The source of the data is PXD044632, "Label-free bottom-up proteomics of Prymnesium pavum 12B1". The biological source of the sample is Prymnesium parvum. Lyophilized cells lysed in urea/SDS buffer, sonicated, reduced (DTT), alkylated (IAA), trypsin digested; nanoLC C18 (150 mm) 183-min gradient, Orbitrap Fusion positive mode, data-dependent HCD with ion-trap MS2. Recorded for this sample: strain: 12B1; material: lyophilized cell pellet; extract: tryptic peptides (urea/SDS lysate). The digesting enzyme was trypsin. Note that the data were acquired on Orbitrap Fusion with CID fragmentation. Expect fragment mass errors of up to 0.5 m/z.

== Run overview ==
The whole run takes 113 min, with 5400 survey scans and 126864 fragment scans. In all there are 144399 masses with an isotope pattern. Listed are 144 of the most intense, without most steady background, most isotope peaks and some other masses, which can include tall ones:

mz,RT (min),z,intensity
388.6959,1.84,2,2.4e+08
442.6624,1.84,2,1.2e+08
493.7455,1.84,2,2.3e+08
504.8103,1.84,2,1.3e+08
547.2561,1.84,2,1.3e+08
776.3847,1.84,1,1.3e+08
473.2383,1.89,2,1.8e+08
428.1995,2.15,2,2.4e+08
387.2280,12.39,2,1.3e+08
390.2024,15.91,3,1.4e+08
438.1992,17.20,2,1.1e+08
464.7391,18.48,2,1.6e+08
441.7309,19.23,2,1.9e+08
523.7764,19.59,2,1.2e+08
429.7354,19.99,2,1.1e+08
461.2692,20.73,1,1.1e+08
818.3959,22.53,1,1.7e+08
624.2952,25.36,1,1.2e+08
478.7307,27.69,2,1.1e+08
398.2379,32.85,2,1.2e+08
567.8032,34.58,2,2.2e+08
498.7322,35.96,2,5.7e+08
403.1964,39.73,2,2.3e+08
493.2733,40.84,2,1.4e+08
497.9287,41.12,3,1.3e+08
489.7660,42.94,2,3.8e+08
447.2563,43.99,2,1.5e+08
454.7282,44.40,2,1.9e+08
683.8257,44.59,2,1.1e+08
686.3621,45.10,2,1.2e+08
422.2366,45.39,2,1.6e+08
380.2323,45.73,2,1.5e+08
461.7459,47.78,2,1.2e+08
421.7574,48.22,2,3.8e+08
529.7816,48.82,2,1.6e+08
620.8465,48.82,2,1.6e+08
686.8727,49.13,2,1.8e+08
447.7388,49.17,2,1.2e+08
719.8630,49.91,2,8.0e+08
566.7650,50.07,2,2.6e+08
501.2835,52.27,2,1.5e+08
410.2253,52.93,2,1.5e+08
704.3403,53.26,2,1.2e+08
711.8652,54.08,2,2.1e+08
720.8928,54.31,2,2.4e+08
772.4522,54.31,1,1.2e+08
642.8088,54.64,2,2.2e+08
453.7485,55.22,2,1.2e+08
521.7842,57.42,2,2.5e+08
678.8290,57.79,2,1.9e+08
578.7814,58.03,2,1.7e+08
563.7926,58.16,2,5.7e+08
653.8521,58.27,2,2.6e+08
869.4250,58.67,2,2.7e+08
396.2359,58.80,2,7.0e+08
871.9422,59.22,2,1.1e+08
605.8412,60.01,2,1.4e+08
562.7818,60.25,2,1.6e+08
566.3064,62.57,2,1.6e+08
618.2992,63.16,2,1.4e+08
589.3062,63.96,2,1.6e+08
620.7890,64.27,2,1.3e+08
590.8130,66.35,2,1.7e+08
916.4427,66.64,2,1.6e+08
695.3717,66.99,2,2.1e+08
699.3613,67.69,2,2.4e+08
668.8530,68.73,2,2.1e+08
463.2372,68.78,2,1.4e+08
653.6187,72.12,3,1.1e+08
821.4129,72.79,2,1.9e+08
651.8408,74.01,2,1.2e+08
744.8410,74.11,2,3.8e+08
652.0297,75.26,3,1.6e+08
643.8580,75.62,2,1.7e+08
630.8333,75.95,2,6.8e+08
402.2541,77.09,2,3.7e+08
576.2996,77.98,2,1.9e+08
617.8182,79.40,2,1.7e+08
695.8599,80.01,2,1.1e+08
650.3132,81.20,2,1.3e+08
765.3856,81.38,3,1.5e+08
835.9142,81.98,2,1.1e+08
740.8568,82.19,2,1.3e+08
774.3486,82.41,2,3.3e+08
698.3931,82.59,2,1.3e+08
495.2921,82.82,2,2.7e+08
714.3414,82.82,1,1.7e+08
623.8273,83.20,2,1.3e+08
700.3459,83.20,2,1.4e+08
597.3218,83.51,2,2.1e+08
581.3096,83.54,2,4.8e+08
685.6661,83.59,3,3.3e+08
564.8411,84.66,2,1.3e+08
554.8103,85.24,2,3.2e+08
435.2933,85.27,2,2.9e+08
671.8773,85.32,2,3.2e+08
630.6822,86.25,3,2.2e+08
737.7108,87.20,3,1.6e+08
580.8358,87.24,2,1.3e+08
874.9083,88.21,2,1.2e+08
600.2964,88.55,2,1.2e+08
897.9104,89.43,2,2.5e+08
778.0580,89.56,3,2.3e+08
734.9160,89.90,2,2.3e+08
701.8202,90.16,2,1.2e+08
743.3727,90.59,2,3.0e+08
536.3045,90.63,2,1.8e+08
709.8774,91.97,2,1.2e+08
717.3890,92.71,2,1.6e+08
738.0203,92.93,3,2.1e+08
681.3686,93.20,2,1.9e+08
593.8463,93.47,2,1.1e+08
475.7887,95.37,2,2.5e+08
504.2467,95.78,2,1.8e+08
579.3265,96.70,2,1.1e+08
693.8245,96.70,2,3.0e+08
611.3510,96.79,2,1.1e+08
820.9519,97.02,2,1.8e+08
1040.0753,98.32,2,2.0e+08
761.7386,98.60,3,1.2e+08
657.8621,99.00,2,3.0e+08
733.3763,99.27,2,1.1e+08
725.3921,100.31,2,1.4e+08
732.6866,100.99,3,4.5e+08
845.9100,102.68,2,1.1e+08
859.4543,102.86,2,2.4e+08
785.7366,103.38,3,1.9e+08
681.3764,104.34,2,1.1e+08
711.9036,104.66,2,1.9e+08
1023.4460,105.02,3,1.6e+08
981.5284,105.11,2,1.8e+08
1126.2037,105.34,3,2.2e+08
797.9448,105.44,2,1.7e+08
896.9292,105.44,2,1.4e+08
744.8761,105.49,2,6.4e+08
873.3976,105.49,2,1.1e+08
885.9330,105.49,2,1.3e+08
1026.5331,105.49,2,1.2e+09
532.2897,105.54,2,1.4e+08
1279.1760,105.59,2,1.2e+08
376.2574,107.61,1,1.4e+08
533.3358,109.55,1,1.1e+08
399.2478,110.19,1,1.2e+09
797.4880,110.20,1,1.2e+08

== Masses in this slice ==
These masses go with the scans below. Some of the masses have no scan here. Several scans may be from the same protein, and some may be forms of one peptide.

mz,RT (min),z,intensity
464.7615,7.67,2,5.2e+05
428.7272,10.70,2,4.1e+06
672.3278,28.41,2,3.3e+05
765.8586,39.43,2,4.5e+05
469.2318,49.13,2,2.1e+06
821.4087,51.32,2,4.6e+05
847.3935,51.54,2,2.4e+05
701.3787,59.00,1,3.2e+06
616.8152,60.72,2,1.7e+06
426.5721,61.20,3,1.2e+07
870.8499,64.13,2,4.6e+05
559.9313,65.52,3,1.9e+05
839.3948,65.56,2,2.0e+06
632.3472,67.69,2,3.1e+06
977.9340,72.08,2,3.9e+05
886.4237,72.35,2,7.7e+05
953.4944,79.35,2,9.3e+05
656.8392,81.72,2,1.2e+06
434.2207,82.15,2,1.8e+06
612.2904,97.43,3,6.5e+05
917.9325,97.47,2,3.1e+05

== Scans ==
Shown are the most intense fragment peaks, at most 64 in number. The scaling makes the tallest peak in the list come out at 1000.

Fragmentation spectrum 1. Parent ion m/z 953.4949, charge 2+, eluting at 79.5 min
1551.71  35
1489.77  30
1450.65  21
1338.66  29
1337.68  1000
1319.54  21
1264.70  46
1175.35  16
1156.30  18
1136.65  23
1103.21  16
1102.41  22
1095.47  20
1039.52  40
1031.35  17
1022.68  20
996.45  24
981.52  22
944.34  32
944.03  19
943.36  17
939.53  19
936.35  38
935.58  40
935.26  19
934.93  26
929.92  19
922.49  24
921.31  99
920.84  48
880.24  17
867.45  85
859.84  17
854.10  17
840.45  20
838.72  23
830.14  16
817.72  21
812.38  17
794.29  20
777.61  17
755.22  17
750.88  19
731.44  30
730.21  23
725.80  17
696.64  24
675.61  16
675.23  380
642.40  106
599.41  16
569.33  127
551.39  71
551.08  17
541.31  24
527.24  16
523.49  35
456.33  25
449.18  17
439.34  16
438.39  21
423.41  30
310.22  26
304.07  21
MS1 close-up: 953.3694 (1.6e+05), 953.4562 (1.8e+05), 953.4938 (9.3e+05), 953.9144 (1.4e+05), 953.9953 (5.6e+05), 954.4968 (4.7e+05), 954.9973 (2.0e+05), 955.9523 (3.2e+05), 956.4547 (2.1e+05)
Ion assignments: 304.07 = y2; 642.40 = y5; 867.45 = y7; 996.45 = y8; 1337.68 = y11; 1450.65 = y12; 1551.71 = y13; 456.33 = b4; 569.33 = b5; 1039.52 = b9; 1136.65 = b10; 1264.70 = b11; 1489.77 = b13; 1319.54 = y11-H2O; 438.39 = b4-H2O; 551.39 = b5-H2O; 541.31 = a5; 1338.66 = y11 isotope
Proposed peptide: LLQTLPEDEPQPQLER
Match confidence: firm

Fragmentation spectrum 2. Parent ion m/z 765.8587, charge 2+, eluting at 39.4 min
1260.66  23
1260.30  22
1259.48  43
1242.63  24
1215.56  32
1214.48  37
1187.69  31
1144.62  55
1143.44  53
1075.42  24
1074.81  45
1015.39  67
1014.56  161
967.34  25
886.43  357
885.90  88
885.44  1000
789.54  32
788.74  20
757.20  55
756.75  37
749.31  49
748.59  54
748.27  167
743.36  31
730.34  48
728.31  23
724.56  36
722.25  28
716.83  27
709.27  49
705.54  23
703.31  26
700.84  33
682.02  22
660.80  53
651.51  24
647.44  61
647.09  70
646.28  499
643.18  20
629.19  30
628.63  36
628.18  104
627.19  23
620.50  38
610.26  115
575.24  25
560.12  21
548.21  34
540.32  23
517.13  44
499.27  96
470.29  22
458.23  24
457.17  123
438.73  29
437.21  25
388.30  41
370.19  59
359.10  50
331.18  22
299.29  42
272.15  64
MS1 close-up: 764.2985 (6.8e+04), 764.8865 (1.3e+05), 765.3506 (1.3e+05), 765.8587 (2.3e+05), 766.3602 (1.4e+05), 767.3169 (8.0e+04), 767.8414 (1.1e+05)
Ion assignments: 272.15 = y2; 457.17 = y4; 620.50 = y5; 885.44 = y8; 1014.56 = y9; 1143.44 = y10; 1214.48 = y11; 388.30 = b5; 517.13 = b6; 646.28 = b7; 743.36 = b8; 1259.48 = b13; 370.19 = b5-H2O; 499.27 = b6-H2O; 628.18 = b7-H2O; 1242.63 = b13-NH3; 458.23 = y4 isotope; 647.09 = b7 isotope; 1015.39 = y9 isotope; 1215.56 = y11 isotope; 1260.30 = b13 isotope
Proposed peptide: SASAAEEPPAYGQPR
Match confidence: firm

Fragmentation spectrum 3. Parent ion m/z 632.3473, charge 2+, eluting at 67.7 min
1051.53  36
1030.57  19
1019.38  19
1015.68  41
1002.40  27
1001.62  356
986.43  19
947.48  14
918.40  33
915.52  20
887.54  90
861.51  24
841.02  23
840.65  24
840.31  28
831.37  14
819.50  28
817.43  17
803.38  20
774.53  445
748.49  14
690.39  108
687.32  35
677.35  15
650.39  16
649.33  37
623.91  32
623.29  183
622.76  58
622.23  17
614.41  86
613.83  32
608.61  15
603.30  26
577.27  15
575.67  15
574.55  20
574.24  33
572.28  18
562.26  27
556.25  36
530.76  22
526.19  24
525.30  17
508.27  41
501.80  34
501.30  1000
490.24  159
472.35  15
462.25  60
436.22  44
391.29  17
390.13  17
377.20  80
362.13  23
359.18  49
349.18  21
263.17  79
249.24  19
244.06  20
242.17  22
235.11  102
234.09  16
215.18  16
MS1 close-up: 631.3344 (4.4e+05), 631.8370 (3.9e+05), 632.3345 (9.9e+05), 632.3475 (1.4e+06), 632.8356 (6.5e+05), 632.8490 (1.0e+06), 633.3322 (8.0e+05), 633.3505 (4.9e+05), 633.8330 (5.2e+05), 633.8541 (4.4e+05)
Ion assignments: 362.13 = y3; 603.30 = y5; 690.39 = y6; 1001.62 = y9; 501.30 = y9^2; 263.17 = b2; 574.24 = b5; 887.54 = y8-NH3; 556.25 = b5-H2O; 235.11 = a2; 623.29 = precursor-H2O^2
Proposed peptide: YVPTISQLQSK
Match confidence: good

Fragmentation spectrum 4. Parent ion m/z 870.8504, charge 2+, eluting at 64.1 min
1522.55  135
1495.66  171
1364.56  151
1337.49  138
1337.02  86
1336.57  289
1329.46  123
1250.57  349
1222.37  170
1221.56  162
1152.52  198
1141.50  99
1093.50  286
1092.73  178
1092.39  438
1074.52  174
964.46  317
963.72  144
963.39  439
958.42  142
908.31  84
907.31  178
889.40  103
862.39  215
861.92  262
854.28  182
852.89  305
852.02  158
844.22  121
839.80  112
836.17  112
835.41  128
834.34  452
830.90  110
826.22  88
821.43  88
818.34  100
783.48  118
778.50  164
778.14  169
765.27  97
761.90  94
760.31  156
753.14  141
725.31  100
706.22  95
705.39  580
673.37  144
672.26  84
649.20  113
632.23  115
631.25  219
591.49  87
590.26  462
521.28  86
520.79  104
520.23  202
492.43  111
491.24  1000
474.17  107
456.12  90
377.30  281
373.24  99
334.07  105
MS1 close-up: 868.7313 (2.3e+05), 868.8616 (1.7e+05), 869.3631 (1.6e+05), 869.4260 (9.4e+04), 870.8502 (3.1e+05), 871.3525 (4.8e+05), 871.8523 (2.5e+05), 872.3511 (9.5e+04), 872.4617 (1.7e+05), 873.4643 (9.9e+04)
Ion assignments: 377.30 = y3; 491.24 = y4; 590.26 = y5; 705.39 = y6; 834.34 = y7; 963.39 = y8; 1092.39 = y9; 1221.56 = y10; 1336.57 = y11; 1522.55 = y13; 761.90 = y13^2; 334.07 = b3; 520.23 = b5; 649.20 = b6; 778.14 = b7; 907.31 = b8; 1250.57 = b11; 1364.56 = b12; 1495.66 = b13; 474.17 = y4-NH3; 1074.52 = y9-H2O; 631.25 = b6-H2O; 760.31 = b7-H2O; 889.40 = b8-H2O; 861.92 = precursor-H2O^2; 492.43 = y4 isotope; 632.23 = b6-H2O isotope; 706.22 = y6 isotope; 835.41 = y7 isotope; 908.31 = b8 isotope
Proposed peptide: FADADEEEEDVNMAR
Match confidence: firm

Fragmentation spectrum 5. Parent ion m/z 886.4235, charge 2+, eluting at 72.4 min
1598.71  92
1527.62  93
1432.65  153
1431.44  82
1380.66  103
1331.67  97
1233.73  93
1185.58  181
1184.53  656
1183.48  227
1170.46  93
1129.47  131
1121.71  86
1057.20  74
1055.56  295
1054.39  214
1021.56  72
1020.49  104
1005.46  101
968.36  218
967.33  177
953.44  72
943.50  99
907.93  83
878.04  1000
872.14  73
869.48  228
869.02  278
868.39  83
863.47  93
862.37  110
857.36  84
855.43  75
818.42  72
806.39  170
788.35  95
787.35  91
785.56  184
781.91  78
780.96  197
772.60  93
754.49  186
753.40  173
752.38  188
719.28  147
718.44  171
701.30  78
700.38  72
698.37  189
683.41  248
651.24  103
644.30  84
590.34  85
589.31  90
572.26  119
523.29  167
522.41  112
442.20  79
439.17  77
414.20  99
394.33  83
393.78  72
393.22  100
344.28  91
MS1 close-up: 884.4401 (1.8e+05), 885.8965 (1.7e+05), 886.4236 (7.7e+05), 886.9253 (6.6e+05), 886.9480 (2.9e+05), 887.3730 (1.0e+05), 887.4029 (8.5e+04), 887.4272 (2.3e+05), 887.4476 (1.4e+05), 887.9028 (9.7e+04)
Ion assignments: 393.22 = y3; 522.41 = y4; 651.24 = y5; 752.38 = y6; 967.33 = y8; 1054.39 = y9; 1183.48 = y10; 1431.44 = y12; 442.20 = b4; 589.31 = b5; 718.44 = b6; 1020.49 = b9; 1121.71 = b10; 862.37 = y7-H2O; 572.26 = b5-NH3; 700.38 = b6-H2O; 701.30 = b6-NH3; 787.35 = b7-H2O; 788.35 = b7-NH3; 414.20 = a4; 1021.56 = b9 isotope
Proposed peptide: IVQTFESSQTEEFAR
Match confidence: firm

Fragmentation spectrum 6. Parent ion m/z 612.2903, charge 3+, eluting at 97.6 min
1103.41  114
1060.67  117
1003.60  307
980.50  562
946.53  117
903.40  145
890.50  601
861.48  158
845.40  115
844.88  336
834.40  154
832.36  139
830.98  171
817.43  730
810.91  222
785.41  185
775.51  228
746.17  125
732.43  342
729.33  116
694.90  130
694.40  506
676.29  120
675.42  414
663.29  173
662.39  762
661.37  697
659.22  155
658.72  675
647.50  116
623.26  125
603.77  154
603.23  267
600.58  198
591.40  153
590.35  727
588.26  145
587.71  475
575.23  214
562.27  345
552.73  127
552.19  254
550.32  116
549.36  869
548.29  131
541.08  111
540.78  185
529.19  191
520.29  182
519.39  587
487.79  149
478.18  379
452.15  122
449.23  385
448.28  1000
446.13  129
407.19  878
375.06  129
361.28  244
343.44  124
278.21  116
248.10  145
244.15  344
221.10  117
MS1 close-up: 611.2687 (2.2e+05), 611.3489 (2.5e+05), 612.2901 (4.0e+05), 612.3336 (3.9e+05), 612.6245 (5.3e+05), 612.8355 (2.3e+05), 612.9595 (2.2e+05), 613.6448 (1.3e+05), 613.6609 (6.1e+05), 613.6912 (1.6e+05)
Ion assignments: 248.10 = y2; 361.28 = y3; 448.28 = y4; 519.39 = y5; 590.35 = y6; 661.37 = y7; 732.43 = y8; 861.48 = y9; 1003.60 = y11; 830.98 = y18^2; 375.06 = b4; 446.13 = b5; 575.23 = b6; 832.36 = b9; 903.40 = b10; 452.15 = b10^2; 487.79 = b11^2; 1103.41 = b12; 552.19 = b12^2; 587.71 = b13^2; 623.26 = b14^2; 658.72 = b15^2; 694.40 = b16^2; 844.88 = b19^2; 785.41 = b18-H2O^2; 449.23 = y4 isotope; 520.29 = y5 isotope; 591.40 = y6 isotope
Proposed peptide: SSAEAEGEAAAEAAAASLTK
Match confidence: firm

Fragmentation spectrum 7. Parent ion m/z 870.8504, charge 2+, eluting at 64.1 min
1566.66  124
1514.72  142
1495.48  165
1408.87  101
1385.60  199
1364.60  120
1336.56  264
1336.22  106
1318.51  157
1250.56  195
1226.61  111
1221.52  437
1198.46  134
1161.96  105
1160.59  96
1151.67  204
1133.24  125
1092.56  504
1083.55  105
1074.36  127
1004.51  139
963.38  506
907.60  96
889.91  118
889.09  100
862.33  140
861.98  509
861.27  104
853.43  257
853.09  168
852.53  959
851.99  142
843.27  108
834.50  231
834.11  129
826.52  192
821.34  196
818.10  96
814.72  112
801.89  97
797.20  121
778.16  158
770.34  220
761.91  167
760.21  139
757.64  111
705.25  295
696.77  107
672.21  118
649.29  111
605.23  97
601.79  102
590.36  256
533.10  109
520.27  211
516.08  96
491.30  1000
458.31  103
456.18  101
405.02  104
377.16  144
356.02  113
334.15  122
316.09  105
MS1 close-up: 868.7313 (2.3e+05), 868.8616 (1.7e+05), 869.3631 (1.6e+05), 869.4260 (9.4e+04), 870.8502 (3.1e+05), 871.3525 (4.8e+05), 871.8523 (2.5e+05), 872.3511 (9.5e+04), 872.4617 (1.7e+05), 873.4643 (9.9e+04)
The same precursor as scan 4 and at about the same time. The peaks in common include scan 4's y5, y6, y7, y8, y9, y10, y11 and y13^2.
Ion assignments: 377.16 = y3; 491.30 = y4; 590.36 = y5; 705.25 = y6; 834.50 = y7; 963.38 = y8; 1092.56 = y9; 1221.52 = y10; 1336.56 = y11; 761.91 = y13^2; 334.15 = b3; 405.02 = b4; 520.27 = b5; 649.29 = b6; 778.16 = b7; 1250.56 = b11; 1364.60 = b12; 1495.48 = b13; 1566.66 = b14; 1318.51 = y11-H2O; 316.09 = b3-H2O; 760.21 = b7-H2O; 861.98 = precursor-H2O^2
Proposed peptide: FADADEEEEDVNMAR
Match confidence: firm

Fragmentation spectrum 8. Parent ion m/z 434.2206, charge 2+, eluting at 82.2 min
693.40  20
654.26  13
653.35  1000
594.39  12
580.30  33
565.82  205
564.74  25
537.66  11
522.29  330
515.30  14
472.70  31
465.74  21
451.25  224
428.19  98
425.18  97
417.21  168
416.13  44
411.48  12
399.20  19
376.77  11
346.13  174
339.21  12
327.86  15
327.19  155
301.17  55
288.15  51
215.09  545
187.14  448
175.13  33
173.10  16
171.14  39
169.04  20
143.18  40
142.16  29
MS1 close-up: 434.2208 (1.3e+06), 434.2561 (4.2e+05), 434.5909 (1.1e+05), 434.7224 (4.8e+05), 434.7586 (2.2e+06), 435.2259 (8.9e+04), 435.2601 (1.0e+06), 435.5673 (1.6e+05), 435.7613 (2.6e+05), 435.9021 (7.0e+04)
Ion assignments: 175.13 = y1; 288.15 = y2; 451.25 = y3; 522.29 = y4; 653.35 = y5; 327.19 = y5^2; 215.09 = b2; 346.13 = b3; 417.21 = b4; 580.30 = b5; 399.20 = b4-H2O; 187.14 = a2; 425.18 = precursor-H2O^2; 654.26 = y5 isotope
Proposed peptide: DVMAYLR
Match confidence: firm

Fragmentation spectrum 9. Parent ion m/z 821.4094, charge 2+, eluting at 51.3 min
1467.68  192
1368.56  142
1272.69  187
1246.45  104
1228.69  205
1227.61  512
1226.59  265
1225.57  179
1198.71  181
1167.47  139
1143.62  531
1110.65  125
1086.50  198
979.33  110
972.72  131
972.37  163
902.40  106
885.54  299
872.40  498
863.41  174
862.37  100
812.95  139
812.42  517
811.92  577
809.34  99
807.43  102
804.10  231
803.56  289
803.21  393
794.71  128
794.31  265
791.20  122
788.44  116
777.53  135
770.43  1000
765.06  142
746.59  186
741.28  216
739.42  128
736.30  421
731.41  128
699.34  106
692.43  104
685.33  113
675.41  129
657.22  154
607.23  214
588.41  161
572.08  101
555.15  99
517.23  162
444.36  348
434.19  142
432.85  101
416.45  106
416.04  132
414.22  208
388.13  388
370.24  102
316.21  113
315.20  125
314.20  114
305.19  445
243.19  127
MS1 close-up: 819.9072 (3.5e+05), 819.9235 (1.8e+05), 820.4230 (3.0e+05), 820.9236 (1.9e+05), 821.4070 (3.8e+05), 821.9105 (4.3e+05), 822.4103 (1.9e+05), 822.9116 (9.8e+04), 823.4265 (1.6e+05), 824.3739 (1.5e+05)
Ion assignments: 444.36 = y4; 770.43 = y7; 885.54 = y8; 1086.50 = y10; 1143.62 = y11; 1272.69 = y12; 736.30 = y14^2; 370.24 = b4; 872.40 = b9; 1198.71 = b12; 1368.56 = b14; 1467.68 = b15; 739.42 = b8-H2O; 1227.61 = a13; 811.92 = precursor-H2O^2
Proposed peptide: VAAQEGNSDPTQGLVR
Match confidence: firm

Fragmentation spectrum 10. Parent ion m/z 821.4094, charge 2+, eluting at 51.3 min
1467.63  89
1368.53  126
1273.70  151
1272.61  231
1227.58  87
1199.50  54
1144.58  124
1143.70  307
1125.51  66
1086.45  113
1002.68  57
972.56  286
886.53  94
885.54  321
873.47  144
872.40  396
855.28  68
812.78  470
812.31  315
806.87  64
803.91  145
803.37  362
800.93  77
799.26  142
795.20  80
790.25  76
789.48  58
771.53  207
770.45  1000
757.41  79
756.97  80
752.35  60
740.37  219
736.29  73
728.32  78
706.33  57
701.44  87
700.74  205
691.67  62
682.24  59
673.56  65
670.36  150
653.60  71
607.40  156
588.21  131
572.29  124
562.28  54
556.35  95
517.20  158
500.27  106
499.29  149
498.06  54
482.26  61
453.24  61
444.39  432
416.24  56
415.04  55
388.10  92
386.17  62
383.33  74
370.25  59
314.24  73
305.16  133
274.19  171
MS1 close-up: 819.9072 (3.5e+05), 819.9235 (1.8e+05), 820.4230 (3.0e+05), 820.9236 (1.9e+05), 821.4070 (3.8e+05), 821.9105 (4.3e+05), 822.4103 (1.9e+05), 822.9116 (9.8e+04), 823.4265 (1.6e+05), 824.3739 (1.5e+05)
The same precursor as scan 9 and at about the same time. Recurring here: scan 9's b9, b15, y4, y7, y8, y10, y11 and y12.
Ion assignments: 274.19 = y2; 444.39 = y4; 673.56 = y6; 770.45 = y7; 885.54 = y8; 972.56 = y9; 1086.45 = y10; 1143.70 = y11; 1272.61 = y12; 700.74 = y13^2; 499.29 = b5; 556.35 = b6; 670.36 = b7; 757.41 = b8; 872.40 = b9; 1467.63 = b15; 1125.51 = y11-H2O; 482.26 = b5-NH3; 740.37 = b8-NH3; 855.28 = b9-NH3; 1227.58 = a13; 572.29 = y5 or y11^2; 812.78 = precursor-H2O^2; 771.53 = y7 isotope; 873.47 = b9 isotope; 886.53 = y8 isotope; 1144.58 = y11 isotope; 1273.70 = y12 isotope
Proposed peptide: VAAQEGNSDPTQGLVR
Match confidence: firm

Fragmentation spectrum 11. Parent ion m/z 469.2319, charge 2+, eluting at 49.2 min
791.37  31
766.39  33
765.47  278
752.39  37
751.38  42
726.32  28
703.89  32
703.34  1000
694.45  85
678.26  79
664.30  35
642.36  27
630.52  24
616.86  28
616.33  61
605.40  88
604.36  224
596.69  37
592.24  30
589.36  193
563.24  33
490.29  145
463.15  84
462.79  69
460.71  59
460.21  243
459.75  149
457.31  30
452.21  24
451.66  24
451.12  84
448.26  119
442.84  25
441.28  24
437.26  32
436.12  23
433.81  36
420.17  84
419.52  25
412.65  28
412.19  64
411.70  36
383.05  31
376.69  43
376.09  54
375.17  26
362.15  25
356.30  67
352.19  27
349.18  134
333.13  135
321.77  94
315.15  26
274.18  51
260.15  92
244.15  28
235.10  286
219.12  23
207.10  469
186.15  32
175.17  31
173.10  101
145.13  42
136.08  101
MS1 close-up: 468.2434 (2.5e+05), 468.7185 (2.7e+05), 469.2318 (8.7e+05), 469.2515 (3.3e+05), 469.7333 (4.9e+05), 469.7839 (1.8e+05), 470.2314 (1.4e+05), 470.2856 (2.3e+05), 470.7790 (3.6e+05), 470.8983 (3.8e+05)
Ion assignments: 260.15 = y2; 375.17 = y3; 490.29 = y4; 589.36 = y5; 703.34 = y6; 235.10 = b2; 349.18 = b3; 448.26 = b4; 563.24 = b5; 678.26 = b6; 791.37 = b7; 207.10 = a2; 460.21 = precursor-H2O^2; 136.08 = Y immonium
Proposed peptide: AYNVDDLK
Match confidence: firm

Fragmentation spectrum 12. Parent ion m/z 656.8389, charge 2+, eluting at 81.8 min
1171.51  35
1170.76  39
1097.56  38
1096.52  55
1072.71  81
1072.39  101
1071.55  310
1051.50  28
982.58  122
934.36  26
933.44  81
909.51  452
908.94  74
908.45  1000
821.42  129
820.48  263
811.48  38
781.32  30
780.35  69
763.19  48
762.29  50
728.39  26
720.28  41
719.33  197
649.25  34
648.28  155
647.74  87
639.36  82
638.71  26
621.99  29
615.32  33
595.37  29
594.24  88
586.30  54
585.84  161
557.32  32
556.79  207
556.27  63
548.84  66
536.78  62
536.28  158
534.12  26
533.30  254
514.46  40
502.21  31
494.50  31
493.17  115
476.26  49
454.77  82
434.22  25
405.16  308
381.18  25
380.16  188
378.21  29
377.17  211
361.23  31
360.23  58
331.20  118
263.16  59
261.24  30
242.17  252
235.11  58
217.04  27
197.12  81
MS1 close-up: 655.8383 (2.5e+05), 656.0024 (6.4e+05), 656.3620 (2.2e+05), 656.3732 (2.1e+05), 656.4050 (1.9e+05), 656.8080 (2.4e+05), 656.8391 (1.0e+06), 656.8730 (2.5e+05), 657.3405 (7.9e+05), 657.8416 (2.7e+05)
Ion assignments: 434.22 = y4; 811.48 = y7; 908.45 = y8; 454.77 = y8^2; 1071.55 = y9; 536.28 = y9^2; 1170.76 = y10; 585.84 = y10^2; 242.17 = b3; 405.16 = b4; 502.21 = b5; 217.04 = y2-NH3; 377.17 = a4; 1051.50 = a10; 647.74 = precursor-H2O^2; 1072.39 = y9 isotope
Proposed peptide: AAVYPFETSLSK
Match confidence: firm

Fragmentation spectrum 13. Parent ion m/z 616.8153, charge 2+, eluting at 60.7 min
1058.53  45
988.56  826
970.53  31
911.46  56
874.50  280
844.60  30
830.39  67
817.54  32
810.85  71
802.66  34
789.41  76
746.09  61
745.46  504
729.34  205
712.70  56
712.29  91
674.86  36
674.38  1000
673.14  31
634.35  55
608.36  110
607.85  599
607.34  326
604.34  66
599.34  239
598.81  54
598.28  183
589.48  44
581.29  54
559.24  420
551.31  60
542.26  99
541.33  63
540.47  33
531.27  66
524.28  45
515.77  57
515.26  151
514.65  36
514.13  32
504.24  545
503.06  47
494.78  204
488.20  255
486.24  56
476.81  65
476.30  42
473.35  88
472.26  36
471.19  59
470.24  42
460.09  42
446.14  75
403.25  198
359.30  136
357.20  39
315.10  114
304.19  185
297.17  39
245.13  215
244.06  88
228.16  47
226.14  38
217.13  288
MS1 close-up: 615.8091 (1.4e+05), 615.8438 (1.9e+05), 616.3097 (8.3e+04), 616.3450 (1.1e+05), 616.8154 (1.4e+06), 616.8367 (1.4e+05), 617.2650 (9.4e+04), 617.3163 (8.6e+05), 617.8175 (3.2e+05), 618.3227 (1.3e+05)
Ion assignments: 304.19 = y2; 403.25 = y3; 504.24 = y4; 674.38 = y6; 745.46 = y7; 874.50 = y8; 988.56 = y9; 494.78 = y9^2; 551.31 = y10^2; 245.13 = b2; 359.30 = b3; 488.20 = b4; 559.24 = b5; 729.34 = b7; 830.39 = b8; 1058.53 = b10; 970.53 = y9-H2O; 470.24 = b4-H2O; 471.19 = b4-NH3; 541.33 = b5-H2O; 542.26 = b5-NH3; 598.28 = b6-H2O; 712.29 = b7-NH3; 911.46 = b9-H2O; 217.13 = a2; 531.27 = a5; 599.34 = y5-H2O or b6-NH3; 607.85 = precursor-H2O^2
Proposed peptide: MINEAGLTVER
Match confidence: firm

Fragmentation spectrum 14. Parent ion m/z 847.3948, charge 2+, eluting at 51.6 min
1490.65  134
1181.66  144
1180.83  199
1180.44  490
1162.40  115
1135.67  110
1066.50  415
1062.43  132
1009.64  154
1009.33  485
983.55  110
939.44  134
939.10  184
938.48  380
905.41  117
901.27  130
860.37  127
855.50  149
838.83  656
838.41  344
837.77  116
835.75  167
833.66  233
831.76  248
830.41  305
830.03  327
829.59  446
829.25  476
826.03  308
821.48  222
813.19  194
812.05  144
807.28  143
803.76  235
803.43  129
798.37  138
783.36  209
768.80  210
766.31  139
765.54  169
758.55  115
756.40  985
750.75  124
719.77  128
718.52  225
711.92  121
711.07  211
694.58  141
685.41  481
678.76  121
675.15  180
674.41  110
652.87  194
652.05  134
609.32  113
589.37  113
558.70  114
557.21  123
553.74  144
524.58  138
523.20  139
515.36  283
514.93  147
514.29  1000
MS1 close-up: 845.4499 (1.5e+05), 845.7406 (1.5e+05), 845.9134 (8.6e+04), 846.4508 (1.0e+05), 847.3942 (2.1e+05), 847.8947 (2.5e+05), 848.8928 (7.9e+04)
Ion assignments: 514.29 = y5; 685.41 = y7; 756.40 = y8; 855.50 = y9; 983.55 = y10; 711.07 = b6; 938.48 = b8; 1009.33 = b9; 1066.50 = b10; 1180.44 = b11; 1490.65 = b14; 1162.40 = b11-H2O; 838.41 = precursor-H2O^2; 711.92 = b6 isotope
Proposed peptide: GTFM(ox)EEQVAGNPNVGK
Match confidence: firm

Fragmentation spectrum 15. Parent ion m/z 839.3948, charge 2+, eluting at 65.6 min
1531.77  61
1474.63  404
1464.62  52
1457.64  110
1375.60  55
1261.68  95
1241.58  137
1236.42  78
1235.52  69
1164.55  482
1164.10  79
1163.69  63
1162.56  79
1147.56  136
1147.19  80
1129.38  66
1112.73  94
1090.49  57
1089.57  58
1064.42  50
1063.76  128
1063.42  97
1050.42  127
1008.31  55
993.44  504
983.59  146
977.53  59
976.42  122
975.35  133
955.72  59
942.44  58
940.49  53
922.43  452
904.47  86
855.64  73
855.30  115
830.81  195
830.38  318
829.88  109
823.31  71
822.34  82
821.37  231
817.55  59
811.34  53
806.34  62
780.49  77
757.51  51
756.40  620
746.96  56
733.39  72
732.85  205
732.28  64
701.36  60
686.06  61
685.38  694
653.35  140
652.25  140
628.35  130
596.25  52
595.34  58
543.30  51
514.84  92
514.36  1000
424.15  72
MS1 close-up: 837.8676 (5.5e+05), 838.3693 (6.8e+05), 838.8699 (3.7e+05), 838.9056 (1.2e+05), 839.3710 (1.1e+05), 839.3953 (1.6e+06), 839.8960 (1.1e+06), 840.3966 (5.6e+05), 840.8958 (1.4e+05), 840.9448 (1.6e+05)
Relative to scan 14, the neutral mass is about 16.00 Da lighter. Recurring here: scan 14's y5, y7, y8 and y10. Shifted by that mass: that scan's b8 to 922.43, b9 to 993.44, b10 to 1050.42, b11 to 1164.55, b14 to 1474.63.
Ion assignments: 514.36 = y5; 628.35 = y6; 685.38 = y7; 756.40 = y8; 983.59 = y10; 1112.73 = y11; 1241.58 = y12; 823.31 = b7; 922.43 = b8; 993.44 = b9; 1050.42 = b10; 1164.55 = b11; 1261.68 = b12; 1375.60 = b13; 1474.63 = b14; 1531.77 = b15; 806.34 = b7-NH3; 904.47 = b8-H2O; 975.35 = b9-H2O; 1147.56 = b11-NH3; 1457.64 = b14-NH3; 830.38 = precursor-H2O^2; 757.51 = y8 isotope
Proposed peptide: GTFMEEQVAGNPNVGK
Match confidence: firm

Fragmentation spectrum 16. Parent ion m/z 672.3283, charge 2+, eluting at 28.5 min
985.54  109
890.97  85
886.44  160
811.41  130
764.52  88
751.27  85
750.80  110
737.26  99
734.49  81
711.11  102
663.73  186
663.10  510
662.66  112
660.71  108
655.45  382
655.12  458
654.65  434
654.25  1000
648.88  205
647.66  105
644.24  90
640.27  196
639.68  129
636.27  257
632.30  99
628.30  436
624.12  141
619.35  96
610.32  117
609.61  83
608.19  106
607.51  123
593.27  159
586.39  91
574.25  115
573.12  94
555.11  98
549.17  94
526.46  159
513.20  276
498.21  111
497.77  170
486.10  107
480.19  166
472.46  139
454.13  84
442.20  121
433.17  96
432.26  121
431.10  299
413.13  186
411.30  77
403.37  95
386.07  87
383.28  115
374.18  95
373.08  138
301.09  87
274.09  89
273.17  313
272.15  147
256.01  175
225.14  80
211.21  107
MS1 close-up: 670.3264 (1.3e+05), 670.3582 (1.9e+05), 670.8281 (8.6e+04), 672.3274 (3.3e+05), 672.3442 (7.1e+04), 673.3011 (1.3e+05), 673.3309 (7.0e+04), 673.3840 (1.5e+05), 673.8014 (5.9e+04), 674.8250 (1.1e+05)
Ion assignments: none
Proposed peptide: unassigned

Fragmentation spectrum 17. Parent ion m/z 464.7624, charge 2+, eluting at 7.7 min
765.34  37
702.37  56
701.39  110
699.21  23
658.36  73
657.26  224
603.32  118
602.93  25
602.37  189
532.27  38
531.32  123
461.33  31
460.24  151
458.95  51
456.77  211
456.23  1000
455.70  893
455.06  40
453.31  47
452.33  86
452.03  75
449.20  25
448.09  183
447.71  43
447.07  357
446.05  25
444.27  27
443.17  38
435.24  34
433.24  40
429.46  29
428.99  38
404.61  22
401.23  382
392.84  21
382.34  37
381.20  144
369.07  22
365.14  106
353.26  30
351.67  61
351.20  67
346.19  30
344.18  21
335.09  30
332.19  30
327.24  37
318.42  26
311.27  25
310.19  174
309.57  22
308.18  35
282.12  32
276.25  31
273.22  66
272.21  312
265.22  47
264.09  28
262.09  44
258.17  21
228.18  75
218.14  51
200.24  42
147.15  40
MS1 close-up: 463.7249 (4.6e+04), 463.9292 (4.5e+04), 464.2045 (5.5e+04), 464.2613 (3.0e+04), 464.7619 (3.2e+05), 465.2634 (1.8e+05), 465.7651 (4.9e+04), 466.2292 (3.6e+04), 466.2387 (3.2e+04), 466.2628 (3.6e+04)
Ion assignments: 147.15 = y1; 218.14 = y2; 346.19 = y3; 460.24 = y4; 531.32 = y5; 602.37 = y6; 701.39 = y7; 401.23 = y8^2; 228.18 = b2; 327.24 = b3; 310.19 = b3-NH3; 381.20 = b4-NH3; 452.33 = b5-NH3; 456.23 = precursor-H2O^2; 382.34 = b4-NH3 isotope; 461.33 = y4 isotope; 532.27 = y5 isotope; 702.37 = y7 isotope
Proposed peptide: QVVAANQAK
Match confidence: firm

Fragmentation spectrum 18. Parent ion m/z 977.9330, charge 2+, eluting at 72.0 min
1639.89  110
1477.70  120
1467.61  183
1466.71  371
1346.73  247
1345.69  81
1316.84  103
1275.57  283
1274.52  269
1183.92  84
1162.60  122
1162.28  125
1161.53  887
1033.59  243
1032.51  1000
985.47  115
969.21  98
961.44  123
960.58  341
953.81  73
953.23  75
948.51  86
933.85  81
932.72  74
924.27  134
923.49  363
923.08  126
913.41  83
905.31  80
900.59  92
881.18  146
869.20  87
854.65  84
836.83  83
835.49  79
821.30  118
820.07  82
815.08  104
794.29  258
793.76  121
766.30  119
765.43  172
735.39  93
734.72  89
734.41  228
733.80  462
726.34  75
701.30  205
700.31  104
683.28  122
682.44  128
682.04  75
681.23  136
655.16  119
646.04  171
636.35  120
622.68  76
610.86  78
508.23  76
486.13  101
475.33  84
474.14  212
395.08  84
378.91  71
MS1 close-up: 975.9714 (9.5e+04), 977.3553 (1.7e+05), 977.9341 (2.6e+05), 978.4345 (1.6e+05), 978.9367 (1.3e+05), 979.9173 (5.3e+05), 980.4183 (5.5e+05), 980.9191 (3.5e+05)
Ion assignments: 636.35 = y6; 765.43 = y7; 1032.51 = y10; 1161.53 = y11; 1274.52 = y12; 1345.69 = y13; 395.08 = b3; 681.23 = b6; 794.29 = b7; 923.49 = b8; 1477.70 = b14; 905.31 = b8-H2O; 969.21 = precursor-H2O^2; 682.04 = b6 isotope; 1033.59 = y10 isotope
Proposed peptide: AC(cam)YSQAIEPAVEASEDSK
Match confidence: good

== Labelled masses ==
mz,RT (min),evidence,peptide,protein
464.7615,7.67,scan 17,QVVAANQAK,Glutamyl-tRNA reductase (A0AB34IS26)
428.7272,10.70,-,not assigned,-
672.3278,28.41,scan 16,not assigned,-
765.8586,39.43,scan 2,SASAAEEPPAYGQPR,Uncharacterized protein (A0AB34JS19)
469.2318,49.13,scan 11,AYNVDDLK,Glutamyl-tRNA reductase (A0AB34IS26)
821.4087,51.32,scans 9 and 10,VAAQEGNSDPTQGLVR,SecA DEAD-like N-terminal domain-containing protein (A0AB34JQW5)
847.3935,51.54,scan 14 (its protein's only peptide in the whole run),GTFM(ox)EEQVAGNPNVGK,Uncharacterized protein (A0AB34K1Q7) (rests on one peptide)
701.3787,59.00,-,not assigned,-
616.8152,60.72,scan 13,MINEAGLTVER,Nucleoside diphosphate kinase (A0AB34JJF8)
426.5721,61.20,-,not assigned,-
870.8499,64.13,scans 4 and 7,FADADEEEEDVNMAR,Uncharacterized protein (A0AB34JS19)
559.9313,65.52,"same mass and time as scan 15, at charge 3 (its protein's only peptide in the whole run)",GTFMEEQVAGNPNVGK,Uncharacterized protein (A0AB34K1Q7) (rests on one peptide)
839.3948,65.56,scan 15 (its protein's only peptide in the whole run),GTFMEEQVAGNPNVGK,Uncharacterized protein (A0AB34K1Q7) (rests on one peptide)
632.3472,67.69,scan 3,YVPTISQLQSK,Glutamyl-tRNA reductase (A0AB34IS26)
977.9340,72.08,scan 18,AC(cam)YSQAIEPAVEASEDSK,Glutamyl-tRNA reductase (A0AB34IS26)
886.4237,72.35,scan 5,IVQTFESSQTEEFAR,Ribosome assembly factor mrt4 (A0AB34IH36)
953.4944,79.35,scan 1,LLQTLPEDEPQPQLER,Uncharacterized protein (A0AB34JS19)
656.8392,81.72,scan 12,AAVYPFETSLSK,J domain-containing protein (A0AB34J7S9)
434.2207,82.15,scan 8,DVMAYLR,Glutamyl-tRNA reductase (A0AB34IS26)
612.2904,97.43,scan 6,SSAEAEGEAAAEAAAASLTK,J domain-containing protein (A0AB34J7S9)
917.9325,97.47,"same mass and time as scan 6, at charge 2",SSAEAEGEAAAEAAAASLTK,J domain-containing protein (A0AB34J7S9)

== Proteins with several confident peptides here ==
- Scans 1, 2, 4 and 7: 3 peptides of Uncharacterized protein (AB1Y20_019270, A0AB34JS19). These scans cover residues 62-76, 251-266 and 275-289 of its 535 residues.
- Scans 3, 8, 11, 17 and 18: 5 peptides of Glutamyl-tRNA reductase (AB1Y20_010483, A0AB34IS26). These scans cover residues 162-168, 217-234, 417-433 and 461-471 of its 541 residues.
- Scans 6 and 12: 2 peptides of J domain-containing protein (AB1Y20_005650, A0AB34J7S9). These scans cover residues 101-120 and 309-320 of its 330 residues.